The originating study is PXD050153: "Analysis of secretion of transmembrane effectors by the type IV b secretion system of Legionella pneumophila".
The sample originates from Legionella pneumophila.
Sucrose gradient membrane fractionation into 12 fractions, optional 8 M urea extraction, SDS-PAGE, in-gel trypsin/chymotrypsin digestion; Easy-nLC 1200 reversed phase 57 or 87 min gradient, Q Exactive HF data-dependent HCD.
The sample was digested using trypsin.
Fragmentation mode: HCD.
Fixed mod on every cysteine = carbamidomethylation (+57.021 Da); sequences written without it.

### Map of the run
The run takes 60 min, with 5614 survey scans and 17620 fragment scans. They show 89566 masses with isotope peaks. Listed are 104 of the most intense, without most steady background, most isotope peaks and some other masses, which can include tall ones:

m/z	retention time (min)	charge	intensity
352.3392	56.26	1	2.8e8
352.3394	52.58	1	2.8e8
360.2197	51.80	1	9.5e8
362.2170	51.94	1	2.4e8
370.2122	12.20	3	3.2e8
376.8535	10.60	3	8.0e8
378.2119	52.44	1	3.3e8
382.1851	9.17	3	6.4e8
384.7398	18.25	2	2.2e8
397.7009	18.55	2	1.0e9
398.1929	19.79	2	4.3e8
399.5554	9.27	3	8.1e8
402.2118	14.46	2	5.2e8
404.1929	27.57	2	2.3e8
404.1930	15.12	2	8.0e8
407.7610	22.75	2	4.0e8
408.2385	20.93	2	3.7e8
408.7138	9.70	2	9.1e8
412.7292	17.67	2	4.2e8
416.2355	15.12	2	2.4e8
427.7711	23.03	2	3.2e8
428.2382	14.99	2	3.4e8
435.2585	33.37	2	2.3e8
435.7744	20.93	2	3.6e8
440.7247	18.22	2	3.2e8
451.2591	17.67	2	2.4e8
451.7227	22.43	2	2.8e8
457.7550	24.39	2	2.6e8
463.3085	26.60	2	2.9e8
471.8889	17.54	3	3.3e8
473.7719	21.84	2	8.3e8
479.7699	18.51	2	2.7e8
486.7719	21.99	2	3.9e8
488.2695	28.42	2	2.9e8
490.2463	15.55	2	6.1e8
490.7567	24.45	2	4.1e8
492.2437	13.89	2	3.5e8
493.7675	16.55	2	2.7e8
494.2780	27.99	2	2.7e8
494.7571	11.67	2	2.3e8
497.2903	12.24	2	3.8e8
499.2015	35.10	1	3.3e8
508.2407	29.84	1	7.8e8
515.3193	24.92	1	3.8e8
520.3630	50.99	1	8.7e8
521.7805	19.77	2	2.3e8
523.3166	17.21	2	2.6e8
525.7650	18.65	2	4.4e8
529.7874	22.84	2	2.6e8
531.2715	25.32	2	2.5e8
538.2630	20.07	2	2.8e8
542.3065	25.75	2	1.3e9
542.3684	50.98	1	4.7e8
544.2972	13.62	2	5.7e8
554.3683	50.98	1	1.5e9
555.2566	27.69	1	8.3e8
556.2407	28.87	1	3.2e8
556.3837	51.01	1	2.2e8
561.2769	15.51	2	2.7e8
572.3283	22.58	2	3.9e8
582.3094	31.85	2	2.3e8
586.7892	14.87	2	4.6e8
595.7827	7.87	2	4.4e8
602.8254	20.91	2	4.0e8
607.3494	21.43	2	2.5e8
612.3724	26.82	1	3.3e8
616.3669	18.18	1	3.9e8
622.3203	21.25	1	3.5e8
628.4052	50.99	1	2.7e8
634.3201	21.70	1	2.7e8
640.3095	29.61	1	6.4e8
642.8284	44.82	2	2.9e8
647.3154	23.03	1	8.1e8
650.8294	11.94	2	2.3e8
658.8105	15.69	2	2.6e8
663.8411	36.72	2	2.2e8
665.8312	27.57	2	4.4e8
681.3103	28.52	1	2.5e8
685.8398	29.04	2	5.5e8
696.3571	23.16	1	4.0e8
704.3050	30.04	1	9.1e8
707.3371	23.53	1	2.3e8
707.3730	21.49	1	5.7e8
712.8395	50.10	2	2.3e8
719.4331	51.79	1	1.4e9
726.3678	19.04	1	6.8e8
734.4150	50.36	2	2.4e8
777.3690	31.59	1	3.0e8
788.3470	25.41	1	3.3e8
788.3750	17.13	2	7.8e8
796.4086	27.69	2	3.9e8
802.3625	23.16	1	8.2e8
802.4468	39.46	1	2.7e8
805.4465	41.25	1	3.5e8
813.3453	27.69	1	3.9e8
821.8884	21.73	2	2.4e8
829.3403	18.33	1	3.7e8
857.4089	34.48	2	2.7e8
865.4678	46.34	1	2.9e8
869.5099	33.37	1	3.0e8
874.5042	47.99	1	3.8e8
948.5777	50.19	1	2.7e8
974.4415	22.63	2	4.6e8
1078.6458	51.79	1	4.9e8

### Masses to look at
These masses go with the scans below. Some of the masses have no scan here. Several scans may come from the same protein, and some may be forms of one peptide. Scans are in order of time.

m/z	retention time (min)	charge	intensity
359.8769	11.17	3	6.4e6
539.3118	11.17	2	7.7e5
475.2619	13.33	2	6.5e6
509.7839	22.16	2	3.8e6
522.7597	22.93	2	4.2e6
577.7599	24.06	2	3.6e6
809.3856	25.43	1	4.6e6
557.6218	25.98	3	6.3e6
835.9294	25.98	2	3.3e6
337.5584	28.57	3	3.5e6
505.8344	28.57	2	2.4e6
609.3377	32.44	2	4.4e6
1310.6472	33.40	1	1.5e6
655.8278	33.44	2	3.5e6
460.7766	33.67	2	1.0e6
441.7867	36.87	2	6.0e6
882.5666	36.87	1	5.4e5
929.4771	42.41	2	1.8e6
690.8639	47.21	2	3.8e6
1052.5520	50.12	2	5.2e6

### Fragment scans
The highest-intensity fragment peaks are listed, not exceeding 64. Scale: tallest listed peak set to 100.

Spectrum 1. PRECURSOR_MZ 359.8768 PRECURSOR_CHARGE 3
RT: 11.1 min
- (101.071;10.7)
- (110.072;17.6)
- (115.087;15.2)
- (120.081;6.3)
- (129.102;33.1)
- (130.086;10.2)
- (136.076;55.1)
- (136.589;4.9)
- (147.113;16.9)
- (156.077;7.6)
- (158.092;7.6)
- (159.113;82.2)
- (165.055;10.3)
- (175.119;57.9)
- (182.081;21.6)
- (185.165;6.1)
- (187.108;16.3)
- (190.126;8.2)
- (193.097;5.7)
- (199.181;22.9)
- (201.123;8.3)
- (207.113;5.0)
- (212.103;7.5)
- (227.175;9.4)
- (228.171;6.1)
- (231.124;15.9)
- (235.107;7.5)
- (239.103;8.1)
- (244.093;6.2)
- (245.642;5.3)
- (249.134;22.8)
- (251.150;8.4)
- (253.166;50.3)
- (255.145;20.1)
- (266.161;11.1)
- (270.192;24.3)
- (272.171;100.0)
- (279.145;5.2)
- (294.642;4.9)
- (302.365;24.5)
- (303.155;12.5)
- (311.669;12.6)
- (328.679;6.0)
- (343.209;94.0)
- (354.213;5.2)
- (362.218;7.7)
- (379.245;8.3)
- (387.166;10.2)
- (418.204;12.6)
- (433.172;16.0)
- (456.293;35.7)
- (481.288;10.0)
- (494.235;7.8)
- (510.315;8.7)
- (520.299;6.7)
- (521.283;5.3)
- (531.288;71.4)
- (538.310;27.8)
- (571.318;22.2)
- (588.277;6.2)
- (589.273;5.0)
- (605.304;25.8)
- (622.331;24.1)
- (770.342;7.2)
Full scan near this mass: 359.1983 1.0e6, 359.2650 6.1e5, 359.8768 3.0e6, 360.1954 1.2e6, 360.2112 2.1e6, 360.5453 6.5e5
Peptide: KHLQDLAPR
Confidence in the match: firm, 99%
Other candidates: none close
Source protein: Protoporphyrinogen oxidase (O6C86_00045, A0AAP3HAC0)
Matched peaks: 101.071 Imm-Q; 110.072 Imm-H; 136.589 y2++; 158.092 y1-NH3; 175.119 y1; 190.126 b3++; 244.093 QD internal; 245.642 b4-NH3++; 249.134 b2-NH3; 251.150 HL internal; 255.145 y2-NH3; 266.161 b2; 272.171 y2; 303.155 b5-NH3++; 311.669 b5++; 343.209 y3; 362.218 b3-NH3; 379.245 b3; 456.293 y4; 494.235 HLQD internal; 571.318 y5; 605.304 b5-NH3; 622.331 b5

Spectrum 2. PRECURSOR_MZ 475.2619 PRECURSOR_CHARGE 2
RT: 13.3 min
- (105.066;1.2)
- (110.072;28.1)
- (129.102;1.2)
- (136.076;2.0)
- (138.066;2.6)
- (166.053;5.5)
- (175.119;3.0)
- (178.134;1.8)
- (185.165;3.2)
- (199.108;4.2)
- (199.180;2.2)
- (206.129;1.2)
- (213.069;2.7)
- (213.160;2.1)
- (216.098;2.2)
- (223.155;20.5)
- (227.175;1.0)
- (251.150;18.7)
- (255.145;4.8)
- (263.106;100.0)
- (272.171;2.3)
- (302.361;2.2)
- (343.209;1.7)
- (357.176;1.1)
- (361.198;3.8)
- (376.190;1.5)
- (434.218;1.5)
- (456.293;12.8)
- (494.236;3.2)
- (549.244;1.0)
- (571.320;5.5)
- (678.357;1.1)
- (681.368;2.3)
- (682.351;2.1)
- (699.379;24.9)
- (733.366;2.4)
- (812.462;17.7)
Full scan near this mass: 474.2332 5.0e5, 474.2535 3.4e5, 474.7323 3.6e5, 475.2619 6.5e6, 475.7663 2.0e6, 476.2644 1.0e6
Relative to scan 1, this peptide measures about 128.10 Da lighter. The peaks in common include that scan's y1, y2, y3, y4 and y5. Moved by the same mass: scan 1's b3 to 251.150 (b2 here), b5 to 494.236 (b4 here).
Peptide: HLQDLAPR
Confidence in the match: good, 90%
Other candidates: none close
Source protein: Protoporphyrinogen oxidase (O6C86_00045, A0AAP3HAC0)
Matched peaks: 110.072 Imm-H; 175.119 y1; 223.155 a2; 251.150 b2; 255.145 y2-NH3; 272.171 y2; 343.209 y3; 357.176 LQD internal; 361.198 b3-H2O; 456.293 y4; 494.236 b4; 571.320 y5; 678.357 b6; 681.368 y6-H2O; 682.351 y6-NH3; 699.379 y6; 812.462 y7

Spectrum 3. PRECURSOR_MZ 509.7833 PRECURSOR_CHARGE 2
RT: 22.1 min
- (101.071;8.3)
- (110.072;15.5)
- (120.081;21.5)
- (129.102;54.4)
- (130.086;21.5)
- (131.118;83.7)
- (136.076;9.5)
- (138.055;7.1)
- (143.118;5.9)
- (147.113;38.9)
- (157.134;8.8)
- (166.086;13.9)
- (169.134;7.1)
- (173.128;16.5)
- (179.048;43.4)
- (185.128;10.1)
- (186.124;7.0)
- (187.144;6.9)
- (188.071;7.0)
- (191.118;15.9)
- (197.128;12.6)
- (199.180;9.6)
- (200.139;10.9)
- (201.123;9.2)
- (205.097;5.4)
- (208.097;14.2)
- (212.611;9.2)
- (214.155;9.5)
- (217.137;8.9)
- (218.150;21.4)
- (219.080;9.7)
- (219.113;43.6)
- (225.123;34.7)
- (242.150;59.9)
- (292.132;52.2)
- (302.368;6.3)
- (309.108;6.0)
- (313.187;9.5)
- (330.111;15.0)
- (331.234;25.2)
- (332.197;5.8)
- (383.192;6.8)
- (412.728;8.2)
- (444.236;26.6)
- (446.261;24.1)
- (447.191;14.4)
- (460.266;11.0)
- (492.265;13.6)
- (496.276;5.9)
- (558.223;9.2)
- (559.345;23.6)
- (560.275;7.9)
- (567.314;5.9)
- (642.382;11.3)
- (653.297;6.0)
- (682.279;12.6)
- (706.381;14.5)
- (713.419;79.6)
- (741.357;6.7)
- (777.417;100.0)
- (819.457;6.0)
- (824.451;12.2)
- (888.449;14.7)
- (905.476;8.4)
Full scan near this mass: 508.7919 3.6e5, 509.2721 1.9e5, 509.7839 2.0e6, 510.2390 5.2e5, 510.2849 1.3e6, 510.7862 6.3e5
Peptide: LQAM(+15.99)IDLAK
Confidence in the match: firm, 99%
Other candidates: none close
Source protein: Protoporphyrinogen oxidase (O6C86_00045, A0AAP3HAC0)
Matched peaks: 101.071 Imm-Q; 129.102 y1-H2O; 130.086 y1-NH3; 147.113 y1; 200.139 y2-H2O; 201.123 y2-NH3; 214.155 a2; 218.150 y2; 225.123 b2-NH3; 242.150 b2; 313.187 b3; 331.234 y3; 444.236 y8-H2O++; 446.261 y4; 447.191 AM(+15.99)ID internal; 559.345 y5; 642.382 y6-CH4SO; 706.381 y6; 713.419 y7-CH4SO; 777.417 y7; 888.449 y8-NH3; 905.476 y8

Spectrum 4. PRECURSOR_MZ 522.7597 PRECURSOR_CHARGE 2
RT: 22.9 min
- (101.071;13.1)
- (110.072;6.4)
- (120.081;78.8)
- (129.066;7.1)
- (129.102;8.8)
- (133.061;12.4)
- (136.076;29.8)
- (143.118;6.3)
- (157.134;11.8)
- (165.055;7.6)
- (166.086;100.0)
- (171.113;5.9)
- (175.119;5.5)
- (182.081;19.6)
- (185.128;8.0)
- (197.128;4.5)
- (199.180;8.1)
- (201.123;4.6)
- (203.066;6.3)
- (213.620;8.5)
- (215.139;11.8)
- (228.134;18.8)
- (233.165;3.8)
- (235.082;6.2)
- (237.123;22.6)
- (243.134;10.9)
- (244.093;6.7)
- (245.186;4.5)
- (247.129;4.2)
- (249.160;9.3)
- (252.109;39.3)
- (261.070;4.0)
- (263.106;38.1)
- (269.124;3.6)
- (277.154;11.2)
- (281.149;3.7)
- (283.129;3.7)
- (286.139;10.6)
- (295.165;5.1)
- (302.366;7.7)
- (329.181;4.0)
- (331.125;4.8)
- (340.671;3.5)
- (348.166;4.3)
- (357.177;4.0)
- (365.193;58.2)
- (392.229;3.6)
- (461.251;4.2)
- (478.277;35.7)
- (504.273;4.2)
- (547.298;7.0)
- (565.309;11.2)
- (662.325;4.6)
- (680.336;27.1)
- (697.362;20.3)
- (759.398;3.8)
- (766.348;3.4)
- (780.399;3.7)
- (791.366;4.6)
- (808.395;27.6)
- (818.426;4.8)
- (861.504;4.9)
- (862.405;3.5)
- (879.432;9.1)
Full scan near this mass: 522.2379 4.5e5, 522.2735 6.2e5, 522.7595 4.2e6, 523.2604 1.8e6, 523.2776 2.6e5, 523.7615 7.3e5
Peptide: NHIISDQAF
Confidence in the match: firm, 99%
Other candidates: none close
Source protein: Protoporphyrinogen oxidase (O6C86_00045, A0AAP3HAC0)
Matched peaks: 101.071 Imm-Q; 110.072 Imm-H; 120.081 Imm-F; 166.086 y1; 201.123 IS internal; 203.066 SD internal; 235.082 b2-NH3; 237.123 y2; 244.093 DQ internal; 252.109 b2; 331.125 SDQ internal; 340.671 b6++; 348.166 b3-NH3; 365.193 b3; 461.251 b4-NH3; 478.277 b4; 547.298 b5-H2O; 565.309 b5; 662.325 b6-H2O; 680.336 b6; 780.399 a7; 791.366 b7-NH3; 808.395 b7; 862.405 b8-NH3; 879.432 b8

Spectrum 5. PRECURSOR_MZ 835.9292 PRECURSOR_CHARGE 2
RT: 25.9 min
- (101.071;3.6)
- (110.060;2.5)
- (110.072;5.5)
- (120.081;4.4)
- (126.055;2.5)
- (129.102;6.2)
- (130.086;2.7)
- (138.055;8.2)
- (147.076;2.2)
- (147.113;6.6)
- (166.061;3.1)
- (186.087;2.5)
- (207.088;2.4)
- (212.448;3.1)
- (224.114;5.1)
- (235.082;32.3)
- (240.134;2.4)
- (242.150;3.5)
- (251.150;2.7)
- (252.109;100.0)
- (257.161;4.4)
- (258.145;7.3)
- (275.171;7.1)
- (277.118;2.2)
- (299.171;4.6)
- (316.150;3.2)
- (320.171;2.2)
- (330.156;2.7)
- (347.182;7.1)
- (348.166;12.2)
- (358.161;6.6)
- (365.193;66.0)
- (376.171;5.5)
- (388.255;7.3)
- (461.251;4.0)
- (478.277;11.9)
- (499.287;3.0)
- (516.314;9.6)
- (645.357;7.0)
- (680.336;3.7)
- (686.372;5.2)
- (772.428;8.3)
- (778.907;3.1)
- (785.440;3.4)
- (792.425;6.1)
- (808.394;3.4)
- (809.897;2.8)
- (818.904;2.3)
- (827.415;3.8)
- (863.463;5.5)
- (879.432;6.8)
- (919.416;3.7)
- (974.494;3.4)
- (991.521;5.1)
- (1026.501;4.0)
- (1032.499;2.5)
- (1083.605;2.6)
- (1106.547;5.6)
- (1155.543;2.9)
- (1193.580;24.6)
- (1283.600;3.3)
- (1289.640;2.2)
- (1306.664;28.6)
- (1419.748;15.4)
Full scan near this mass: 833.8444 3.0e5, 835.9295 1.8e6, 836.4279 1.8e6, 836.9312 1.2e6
Relative to scan 4, this peptide measures about 626.34 Da heavier. Shared peaks include scan 4's b2, b3, b4, b6, b7 and b8. Moved by the same mass: that scan's y1 to 792.425 (y6 here), y2 to 863.463 (y7 here).
Peptide: NHIISDQAFEQLQK
Confidence in the match: firm, 99%
Other candidates: none close
Source protein: Protoporphyrinogen oxidase (O6C86_00045, A0AAP3HAC0)
Matched peaks: 101.071 Imm-Q; 110.072 Imm-H; 120.081 Imm-F; 129.102 y1-H2O; 130.086 y1-NH3; 147.113 y1; 224.114 a2; 235.082 b2-NH3; 242.150 QL internal; 251.150 HI internal; 252.109 b2; 257.161 y2-H2O; 258.145 y2-NH3; 275.171 y2; 277.118 FE internal; 316.150 ISD internal; 347.182 b3-H2O; 348.166 b3-NH3; 365.193 b3; 388.255 y3; 461.251 b4-NH3; 478.277 b4; 499.287 y4-NH3; 516.314 y4; 645.357 y5; 680.336 b6; 778.907 y13++; 792.425 y6; 808.394 b7; 827.415 prec-NH3++; 863.463 y7; 879.432 b8; 974.494 y8-NH3; 991.521 y8; 1026.501 b9; 1106.547 y9; 1155.543 b10; 1193.580 y10; 1283.600 b11; 1289.640 y11-NH3; 1306.664 y11; 1419.748 y12

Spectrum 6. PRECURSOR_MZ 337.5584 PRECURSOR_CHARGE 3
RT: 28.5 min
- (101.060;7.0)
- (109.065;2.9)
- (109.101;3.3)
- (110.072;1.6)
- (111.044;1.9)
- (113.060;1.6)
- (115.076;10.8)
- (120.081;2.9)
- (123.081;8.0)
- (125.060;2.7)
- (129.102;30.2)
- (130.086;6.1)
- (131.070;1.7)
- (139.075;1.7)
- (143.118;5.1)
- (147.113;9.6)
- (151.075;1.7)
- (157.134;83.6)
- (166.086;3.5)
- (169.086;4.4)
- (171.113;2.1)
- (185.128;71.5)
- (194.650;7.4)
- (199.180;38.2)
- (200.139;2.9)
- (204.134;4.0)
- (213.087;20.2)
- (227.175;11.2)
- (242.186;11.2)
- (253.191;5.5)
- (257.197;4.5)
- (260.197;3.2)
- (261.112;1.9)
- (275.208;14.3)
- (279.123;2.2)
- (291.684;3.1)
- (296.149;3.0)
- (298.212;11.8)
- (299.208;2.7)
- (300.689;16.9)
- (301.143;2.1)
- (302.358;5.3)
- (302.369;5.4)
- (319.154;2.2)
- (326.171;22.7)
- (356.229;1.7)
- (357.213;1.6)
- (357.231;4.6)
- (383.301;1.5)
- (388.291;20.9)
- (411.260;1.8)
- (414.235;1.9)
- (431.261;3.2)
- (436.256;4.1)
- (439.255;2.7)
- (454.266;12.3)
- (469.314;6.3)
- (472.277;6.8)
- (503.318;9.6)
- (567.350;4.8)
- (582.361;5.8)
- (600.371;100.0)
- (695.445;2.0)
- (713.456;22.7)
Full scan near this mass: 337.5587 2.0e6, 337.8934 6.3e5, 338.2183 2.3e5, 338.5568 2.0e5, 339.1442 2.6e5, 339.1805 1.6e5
Peptide: IALLPDLKK
Confidence in the match: firm, 99%
Other candidates: none close
Source protein: Protoporphyrinogen oxidase (O6C86_00045, A0AAP3HAC0)
Matched peaks: 129.102 y1-H2O; 130.086 y1-NH3; 147.113 y1; 157.134 a2; 185.128 b2; 194.650 y3++; 199.180 LL-CO internal; 213.087 PD internal; 227.175 LL internal; 242.186 LK internal; 257.197 y2-H2O; 275.208 y2; 291.684 y5-H2O++; 298.212 b3; 300.689 y5++; 326.171 LPD internal; 357.213 DLK internal; 357.231 y6++; 388.291 y3; 439.255 LLPD internal; 454.266 PDLK internal; 503.318 y4; 582.361 y5-H2O; 600.371 y5; 695.445 y6-H2O; 713.456 y6

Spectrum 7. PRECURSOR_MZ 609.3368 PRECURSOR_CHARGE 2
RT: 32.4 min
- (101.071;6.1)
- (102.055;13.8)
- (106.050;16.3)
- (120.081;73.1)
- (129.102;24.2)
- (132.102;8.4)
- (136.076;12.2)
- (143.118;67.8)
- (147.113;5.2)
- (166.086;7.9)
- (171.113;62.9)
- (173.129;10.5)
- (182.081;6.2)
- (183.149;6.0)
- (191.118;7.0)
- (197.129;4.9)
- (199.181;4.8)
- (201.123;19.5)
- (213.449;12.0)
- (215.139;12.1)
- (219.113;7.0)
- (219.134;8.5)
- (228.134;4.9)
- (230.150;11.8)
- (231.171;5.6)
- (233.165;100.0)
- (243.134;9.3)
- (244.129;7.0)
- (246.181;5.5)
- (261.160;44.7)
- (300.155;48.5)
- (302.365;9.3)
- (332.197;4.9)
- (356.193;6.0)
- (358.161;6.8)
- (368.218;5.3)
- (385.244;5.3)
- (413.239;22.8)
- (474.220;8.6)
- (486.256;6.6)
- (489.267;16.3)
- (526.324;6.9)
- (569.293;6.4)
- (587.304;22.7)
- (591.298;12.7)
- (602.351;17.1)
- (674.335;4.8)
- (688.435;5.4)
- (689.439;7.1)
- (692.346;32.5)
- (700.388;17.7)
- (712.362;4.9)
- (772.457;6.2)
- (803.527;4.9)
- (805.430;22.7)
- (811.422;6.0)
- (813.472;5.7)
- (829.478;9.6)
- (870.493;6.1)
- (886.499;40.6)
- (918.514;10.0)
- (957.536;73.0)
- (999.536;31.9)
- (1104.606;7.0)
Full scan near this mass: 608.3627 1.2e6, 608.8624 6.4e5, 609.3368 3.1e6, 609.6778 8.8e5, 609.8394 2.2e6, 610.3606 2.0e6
Peptide: GLELITKDELS
Confidence in the match: firm, 99%
Other candidates: none close
Source protein: Protoporphyrinogen oxidase (O6C86_00045, A0AAP3HAC0)
Matched peaks: 102.055 Imm-E; 106.050 y1; 143.118 a2; 171.113 b2; 201.123 y2-H2O; 219.134 y2; 300.155 b3; 358.161 DEL internal; 385.244 a4; 413.239 b4; 474.220 TKDE internal; 486.256 KDEL internal; 526.324 b5; 591.298 y5; 674.335 y6-H2O; 692.346 y6; 805.430 y7; 870.493 b8; 918.514 y8; 999.536 b9
Probably co-isolated: LFAGGGIINEVK, 2+, precursor 609.35. Ions: 147.113 y1; 246.181 y2; 261.160 b2; 332.197 b3; 489.267 y4; 602.351 y5; 772.457 y7; 829.478 y8; 886.499 y9; 957.536 y10; 1104.606 y11

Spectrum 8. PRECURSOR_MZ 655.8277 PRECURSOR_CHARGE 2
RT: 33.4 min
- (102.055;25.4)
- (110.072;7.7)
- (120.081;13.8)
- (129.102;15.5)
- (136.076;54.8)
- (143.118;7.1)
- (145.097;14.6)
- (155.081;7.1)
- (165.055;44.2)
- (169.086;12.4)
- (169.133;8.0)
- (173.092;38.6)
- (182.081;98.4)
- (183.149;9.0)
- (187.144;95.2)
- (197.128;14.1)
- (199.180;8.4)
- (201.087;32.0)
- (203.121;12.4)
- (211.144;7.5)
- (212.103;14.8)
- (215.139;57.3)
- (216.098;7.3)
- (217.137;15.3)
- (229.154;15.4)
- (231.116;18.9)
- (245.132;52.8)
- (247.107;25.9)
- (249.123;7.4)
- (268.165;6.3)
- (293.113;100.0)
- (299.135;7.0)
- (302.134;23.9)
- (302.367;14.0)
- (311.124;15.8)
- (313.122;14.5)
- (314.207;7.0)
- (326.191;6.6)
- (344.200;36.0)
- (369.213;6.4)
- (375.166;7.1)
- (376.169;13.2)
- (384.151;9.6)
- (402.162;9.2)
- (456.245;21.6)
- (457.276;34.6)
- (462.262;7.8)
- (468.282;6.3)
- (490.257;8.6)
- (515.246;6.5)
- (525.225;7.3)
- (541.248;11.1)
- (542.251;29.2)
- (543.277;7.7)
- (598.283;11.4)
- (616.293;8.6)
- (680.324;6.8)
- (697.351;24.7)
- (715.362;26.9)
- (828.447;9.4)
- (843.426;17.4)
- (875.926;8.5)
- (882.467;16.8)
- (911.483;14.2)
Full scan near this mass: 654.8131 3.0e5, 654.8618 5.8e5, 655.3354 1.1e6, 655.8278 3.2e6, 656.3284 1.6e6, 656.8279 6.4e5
Peptide: TLVNDTAITAEY
Confidence in the match: firm, 99%
Other candidates: none close
Source protein: Protoporphyrinogen oxidase (O6C86_00045, A0AAP3HAC0)
Matched peaks: 102.055 Imm-E; 136.076 Imm-Y; 145.097 TA-CO internal; 155.081 TA-H2O internal; 173.092 TA internal; 182.081 y1; 187.144 a2; 197.128 b2-H2O; 201.087 AE internal; 215.139 b2; 293.113 y2-H2O; 302.134 TAE internal; 311.124 y2; 314.207 b3; 402.162 NDTA internal; 543.277 b5; 697.351 b7-H2O; 715.362 b7; 828.447 b8; 911.483 b9-H2O

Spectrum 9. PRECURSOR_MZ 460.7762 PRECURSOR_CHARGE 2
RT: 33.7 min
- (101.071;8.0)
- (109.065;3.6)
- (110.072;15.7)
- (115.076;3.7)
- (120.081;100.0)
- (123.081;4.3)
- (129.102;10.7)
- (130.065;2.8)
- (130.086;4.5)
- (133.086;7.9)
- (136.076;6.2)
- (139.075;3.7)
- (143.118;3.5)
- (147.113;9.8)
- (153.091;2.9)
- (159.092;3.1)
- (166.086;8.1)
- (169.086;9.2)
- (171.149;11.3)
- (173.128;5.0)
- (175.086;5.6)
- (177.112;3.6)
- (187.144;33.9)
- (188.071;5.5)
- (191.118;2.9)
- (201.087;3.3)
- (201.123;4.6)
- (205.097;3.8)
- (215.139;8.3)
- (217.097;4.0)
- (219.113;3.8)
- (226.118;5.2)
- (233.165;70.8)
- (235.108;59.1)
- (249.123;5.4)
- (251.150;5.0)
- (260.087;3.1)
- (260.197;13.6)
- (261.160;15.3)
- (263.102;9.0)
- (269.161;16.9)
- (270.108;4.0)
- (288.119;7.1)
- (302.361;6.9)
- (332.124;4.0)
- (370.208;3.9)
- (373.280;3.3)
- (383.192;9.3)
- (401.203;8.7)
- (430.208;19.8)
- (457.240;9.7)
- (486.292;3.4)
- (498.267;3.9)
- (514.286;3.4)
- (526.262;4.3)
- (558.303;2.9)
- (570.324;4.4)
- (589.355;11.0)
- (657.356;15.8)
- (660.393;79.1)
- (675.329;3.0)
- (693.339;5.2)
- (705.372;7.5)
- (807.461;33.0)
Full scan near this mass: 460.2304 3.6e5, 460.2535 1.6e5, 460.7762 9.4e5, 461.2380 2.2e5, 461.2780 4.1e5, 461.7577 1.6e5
Peptide: LFAESLLK
Confidence in the match: firm, 99%
Other candidates: none close
Source protein: Protoporphyrinogen oxidase (O6C86_00045, A0AAP3HAC0)
Matched peaks: 120.081 Imm-F; 129.102 y1-H2O; 130.086 y1-NH3; 147.113 y1; 173.128 SL-CO internal; 191.118 FA-CO internal; 201.087 AE internal; 201.123 SL internal; 219.113 FA internal; 233.165 a2; 260.197 y2; 261.160 b2; 270.108 AES-H2O internal; 288.119 AES internal; 373.280 y3; 401.203 AESL internal; 589.355 y5; 660.393 y6; 807.461 y7

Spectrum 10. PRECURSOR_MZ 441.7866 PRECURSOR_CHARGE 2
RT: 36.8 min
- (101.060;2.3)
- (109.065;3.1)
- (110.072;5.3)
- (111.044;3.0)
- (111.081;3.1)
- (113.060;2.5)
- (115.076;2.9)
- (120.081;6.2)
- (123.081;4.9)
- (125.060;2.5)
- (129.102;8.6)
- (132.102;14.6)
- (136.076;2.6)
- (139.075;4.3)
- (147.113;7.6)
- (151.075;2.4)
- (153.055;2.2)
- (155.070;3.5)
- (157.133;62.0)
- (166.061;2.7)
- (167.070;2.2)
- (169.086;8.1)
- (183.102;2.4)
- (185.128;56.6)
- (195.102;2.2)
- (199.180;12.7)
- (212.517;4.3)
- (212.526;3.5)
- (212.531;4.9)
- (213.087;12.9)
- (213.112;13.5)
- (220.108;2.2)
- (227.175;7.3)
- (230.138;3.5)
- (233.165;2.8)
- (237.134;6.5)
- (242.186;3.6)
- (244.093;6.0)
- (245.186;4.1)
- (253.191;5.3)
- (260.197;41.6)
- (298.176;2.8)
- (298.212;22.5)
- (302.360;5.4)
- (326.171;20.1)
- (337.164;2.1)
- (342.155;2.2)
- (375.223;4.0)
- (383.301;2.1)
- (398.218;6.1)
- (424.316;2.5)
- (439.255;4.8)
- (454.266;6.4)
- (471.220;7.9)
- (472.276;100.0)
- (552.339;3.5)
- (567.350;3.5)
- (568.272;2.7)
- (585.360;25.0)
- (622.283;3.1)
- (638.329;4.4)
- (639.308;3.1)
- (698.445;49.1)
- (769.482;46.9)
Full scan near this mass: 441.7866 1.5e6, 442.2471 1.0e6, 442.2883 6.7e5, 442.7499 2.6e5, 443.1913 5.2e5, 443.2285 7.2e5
Compared with scan 6, the neutral mass is about 128.09 Da lighter. The peaks in common include scan 6's b2, b3 and y1. Shifted by that mass: that scan's y3 to 260.197 (y2 here), y4 to 375.223 (y3 here), y5 to 472.276 (y4 here), y6 to 585.360 (y5 here).
Peptide: IALLPDLK
Confidence in the match: firm, 99%
Other candidates: none close
Source protein: Protoporphyrinogen oxidase (O6C86_00045, A0AAP3HAC0)
Matched peaks: 129.102 y1-H2O; 147.113 y1; 157.133 a2; 185.128 b2; 199.180 LL-CO internal; 213.087 PD internal; 227.175 LL internal; 242.186 y2-H2O; 260.197 y2; 298.212 b3; 326.171 LPD internal; 375.223 y3; 439.255 LLPD internal; 454.266 y4-H2O; 472.276 y4; 567.350 y5-H2O; 585.360 y5; 698.445 y6; 769.482 y7

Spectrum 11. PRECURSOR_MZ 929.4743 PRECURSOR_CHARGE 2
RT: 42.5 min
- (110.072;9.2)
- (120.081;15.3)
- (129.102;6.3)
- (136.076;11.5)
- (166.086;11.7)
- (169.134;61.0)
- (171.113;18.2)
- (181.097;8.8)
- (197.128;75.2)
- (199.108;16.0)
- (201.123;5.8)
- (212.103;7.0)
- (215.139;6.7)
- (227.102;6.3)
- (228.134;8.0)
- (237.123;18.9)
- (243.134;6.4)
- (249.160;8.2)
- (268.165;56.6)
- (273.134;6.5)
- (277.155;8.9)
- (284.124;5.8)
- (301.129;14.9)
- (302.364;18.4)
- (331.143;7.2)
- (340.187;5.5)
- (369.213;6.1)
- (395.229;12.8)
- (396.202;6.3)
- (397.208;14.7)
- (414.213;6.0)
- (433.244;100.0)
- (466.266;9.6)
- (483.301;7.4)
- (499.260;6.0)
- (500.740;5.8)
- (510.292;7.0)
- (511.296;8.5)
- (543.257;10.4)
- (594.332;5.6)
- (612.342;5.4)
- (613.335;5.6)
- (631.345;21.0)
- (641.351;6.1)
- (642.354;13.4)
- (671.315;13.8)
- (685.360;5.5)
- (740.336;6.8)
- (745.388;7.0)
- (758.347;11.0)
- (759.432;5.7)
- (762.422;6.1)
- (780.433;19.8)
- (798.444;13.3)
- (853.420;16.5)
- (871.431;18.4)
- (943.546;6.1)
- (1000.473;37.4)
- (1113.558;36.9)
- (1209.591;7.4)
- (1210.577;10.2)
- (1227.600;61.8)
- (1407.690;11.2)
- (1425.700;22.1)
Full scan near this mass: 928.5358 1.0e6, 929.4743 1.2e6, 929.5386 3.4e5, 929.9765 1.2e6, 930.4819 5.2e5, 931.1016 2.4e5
Peptide: HYLEQSIELNPTPVAF
Confidence in the match: firm, 99%
Other candidates: none close
Source protein: Protoporphyrinogen oxidase (O6C86_00045, A0AAP3HAC0)
Matched peaks: 110.072 Imm-H; 120.081 Imm-F; 136.076 Imm-Y; 166.086 y1; 169.134 PV-CO internal; 171.113 VA internal; 181.097 PT-H2O internal; 197.128 PV internal; 199.108 PT internal; 201.123 SI internal; 212.103 NP internal; 215.139 LE-CO internal; 228.134 LN internal; 237.123 y2; 243.134 LE internal; 249.160 YL-CO internal; 268.165 PVA internal; 273.134 a2; 277.155 YL internal; 301.129 b2; 369.213 TPVA internal; 395.229 PTPV internal; 396.202 b3-H2O; 414.213 b3; 433.244 y4; 466.266 PTPVA internal; 500.740 b8++; 543.257 b4; 613.335 y6-H2O; 631.345 y6; 671.315 b5; 740.336 b6-H2O; 745.388 y7; 758.347 b6; 853.420 b7-H2O; 871.431 b7; 1000.473 b8; 1113.558 b9; 1209.591 b10-H2O; 1210.577 b10-NH3; 1227.600 b10; 1407.690 b12-H2O; 1425.700 b12

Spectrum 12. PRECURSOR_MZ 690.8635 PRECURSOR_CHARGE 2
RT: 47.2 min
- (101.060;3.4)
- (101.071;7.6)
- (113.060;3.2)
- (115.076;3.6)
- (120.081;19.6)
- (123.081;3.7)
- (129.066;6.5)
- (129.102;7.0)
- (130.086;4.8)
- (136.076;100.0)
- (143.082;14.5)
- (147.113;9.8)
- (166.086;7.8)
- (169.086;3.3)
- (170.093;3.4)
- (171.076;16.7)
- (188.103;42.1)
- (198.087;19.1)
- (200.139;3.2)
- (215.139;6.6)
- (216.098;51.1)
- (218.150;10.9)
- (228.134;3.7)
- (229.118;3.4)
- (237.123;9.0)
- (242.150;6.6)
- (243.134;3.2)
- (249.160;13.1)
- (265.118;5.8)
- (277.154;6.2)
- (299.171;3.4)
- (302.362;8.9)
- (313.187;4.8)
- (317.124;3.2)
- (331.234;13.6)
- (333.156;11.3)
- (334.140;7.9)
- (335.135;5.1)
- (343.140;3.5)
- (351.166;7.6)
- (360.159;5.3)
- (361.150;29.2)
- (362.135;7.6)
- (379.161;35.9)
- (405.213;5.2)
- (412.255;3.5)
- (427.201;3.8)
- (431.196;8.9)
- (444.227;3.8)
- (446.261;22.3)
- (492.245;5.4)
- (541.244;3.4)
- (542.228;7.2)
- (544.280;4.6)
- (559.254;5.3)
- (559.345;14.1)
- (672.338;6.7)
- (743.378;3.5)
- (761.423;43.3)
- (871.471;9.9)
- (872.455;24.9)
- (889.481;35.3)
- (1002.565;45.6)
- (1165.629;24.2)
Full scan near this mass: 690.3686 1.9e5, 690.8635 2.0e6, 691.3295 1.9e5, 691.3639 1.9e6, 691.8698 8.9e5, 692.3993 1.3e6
Compared with scan 3, the neutral mass is about 362.16 Da heavier. The peaks in common include that scan's y1, y2, y3, y4 and y5.
Peptide: NTYLQAMIDLAK
Confidence in the match: firm, 99%
Other candidates: none close
Source protein: Protoporphyrinogen oxidase (O6C86_00045, A0AAP3HAC0)
Matched peaks: 101.071 Imm-Q; 129.102 y1-H2O; 130.086 y1-NH3; 136.076 Imm-Y; 147.113 y1; 188.103 a2; 198.087 b2-H2O; 200.139 y2-H2O; 216.098 b2; 218.150 y2; 229.118 ID internal; 237.123 TY-CO internal; 242.150 LQ internal; 249.160 YL-CO internal; 265.118 TY internal; 277.154 YL internal; 313.187 LQA internal; 331.234 y3; 351.166 a3; 360.159 MID internal; 361.150 b3-H2O; 362.135 b3-NH3; 379.161 b3; 405.213 YLQ internal; 431.196 AMID internal; 444.227 LQAM internal; 446.261 y4; 492.245 b4; 559.345 y5; 761.423 y7; 871.471 y8-H2O; 872.455 y8-NH3; 889.481 y8; 1002.565 y9; 1165.629 y10

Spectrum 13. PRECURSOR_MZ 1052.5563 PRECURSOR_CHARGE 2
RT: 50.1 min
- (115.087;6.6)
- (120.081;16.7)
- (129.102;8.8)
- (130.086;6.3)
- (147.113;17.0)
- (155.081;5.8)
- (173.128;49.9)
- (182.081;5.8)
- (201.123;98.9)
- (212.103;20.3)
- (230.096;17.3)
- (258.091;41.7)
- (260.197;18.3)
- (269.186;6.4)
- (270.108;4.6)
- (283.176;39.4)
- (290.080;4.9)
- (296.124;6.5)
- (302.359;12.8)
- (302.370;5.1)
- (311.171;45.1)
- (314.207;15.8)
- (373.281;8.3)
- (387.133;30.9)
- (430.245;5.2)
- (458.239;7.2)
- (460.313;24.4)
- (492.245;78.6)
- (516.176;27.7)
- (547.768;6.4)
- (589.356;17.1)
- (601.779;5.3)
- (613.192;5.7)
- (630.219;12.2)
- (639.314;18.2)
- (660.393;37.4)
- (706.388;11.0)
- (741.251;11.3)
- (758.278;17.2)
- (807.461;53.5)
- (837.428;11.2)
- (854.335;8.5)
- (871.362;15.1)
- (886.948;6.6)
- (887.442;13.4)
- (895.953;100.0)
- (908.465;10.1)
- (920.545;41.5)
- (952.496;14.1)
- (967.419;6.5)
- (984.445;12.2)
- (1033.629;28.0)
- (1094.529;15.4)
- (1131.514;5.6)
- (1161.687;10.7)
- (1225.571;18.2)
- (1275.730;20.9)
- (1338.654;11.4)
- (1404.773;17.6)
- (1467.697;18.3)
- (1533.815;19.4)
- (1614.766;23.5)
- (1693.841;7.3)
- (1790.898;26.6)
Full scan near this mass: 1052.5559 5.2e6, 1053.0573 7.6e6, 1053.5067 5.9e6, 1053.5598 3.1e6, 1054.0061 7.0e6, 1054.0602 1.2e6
Against scan 9, the neutral mass is about 1183.56 Da heavier. The peaks in common include that scan's y1, y2, y3, y5, y6 and y7.
Peptide: SLLPCEENQLLFAESLLK
Confidence in the match: firm, 99%
Other candidates: none close
Source protein: Protoporphyrinogen oxidase (O6C86_00045, A0AAP3HAC0)
Matched peaks: 120.081 Imm-F; 129.102 y1-H2O; 130.086 y1-NH3; 147.113 y1; 173.128 a2; 201.123 b2; 230.096 PC-CO internal; 258.091 PC internal; 260.197 y2; 290.080 CE internal; 314.207 b3; 373.281 y3; 387.133 PCE internal; 460.313 y4; 516.176 PCEE internal; 589.356 y5; 630.219 PCEEN internal; 660.393 y6; 758.278 PCEENQ internal; 807.461 y7; 886.948 y15-H2O++; 887.442 y15-NH3++; 895.953 y15++; 920.545 y8; 952.496 y16++; 1033.629 y9; 1161.687 y10; 1275.730 y11; 1404.773 y12; 1533.815 y13; 1693.841 y14; 1790.898 y15

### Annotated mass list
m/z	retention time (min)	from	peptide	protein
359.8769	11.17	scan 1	KHLQDLAPR	Protoporphyrinogen oxidase (A0AAP3HAC0)
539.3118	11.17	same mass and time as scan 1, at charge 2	KHLQDLAPR	Protoporphyrinogen oxidase (A0AAP3HAC0)
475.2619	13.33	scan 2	HLQDLAPR	Protoporphyrinogen oxidase (A0AAP3HAC0)
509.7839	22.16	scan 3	LQAM(+15.99)IDLAK	Protoporphyrinogen oxidase (A0AAP3HAC0)
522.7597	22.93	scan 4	NHIISDQAF	Protoporphyrinogen oxidase (A0AAP3HAC0)
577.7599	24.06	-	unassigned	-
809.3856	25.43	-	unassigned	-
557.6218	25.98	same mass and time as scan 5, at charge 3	NHIISDQAFEQLQK	Protoporphyrinogen oxidase (A0AAP3HAC0)
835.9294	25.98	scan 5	NHIISDQAFEQLQK	Protoporphyrinogen oxidase (A0AAP3HAC0)
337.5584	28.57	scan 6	IALLPDLKK	Protoporphyrinogen oxidase (A0AAP3HAC0)
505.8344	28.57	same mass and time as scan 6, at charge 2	IALLPDLKK	Protoporphyrinogen oxidase (A0AAP3HAC0)
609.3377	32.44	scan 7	GLELITKDELS	Protoporphyrinogen oxidase (A0AAP3HAC0)
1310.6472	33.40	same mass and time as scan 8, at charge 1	TLVNDTAITAEY	Protoporphyrinogen oxidase (A0AAP3HAC0)
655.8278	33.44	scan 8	TLVNDTAITAEY	Protoporphyrinogen oxidase (A0AAP3HAC0)
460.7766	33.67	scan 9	LFAESLLK	Protoporphyrinogen oxidase (A0AAP3HAC0)
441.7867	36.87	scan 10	IALLPDLK	Protoporphyrinogen oxidase (A0AAP3HAC0)
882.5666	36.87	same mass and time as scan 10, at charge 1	IALLPDLK	Protoporphyrinogen oxidase (A0AAP3HAC0)
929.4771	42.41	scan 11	HYLEQSIELNPTPVAF	Protoporphyrinogen oxidase (A0AAP3HAC0)
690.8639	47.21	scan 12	NTYLQAMIDLAK	Protoporphyrinogen oxidase (A0AAP3HAC0)
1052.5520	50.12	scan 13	SLLPCEENQLLFAESLLK	Protoporphyrinogen oxidase (A0AAP3HAC0)

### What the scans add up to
- Scans 1, 2, 3, 4, 5, 6, 7, 8, 9, 10, 11, 12 and 13: 13 peptides of Protoporphyrinogen oxidase (O6C86_00045, A0AAP3HAC0). These scans cover residues 177-185, 207-241, 258-269, 303-320, 347-362 and 385-395 of its 395 residues.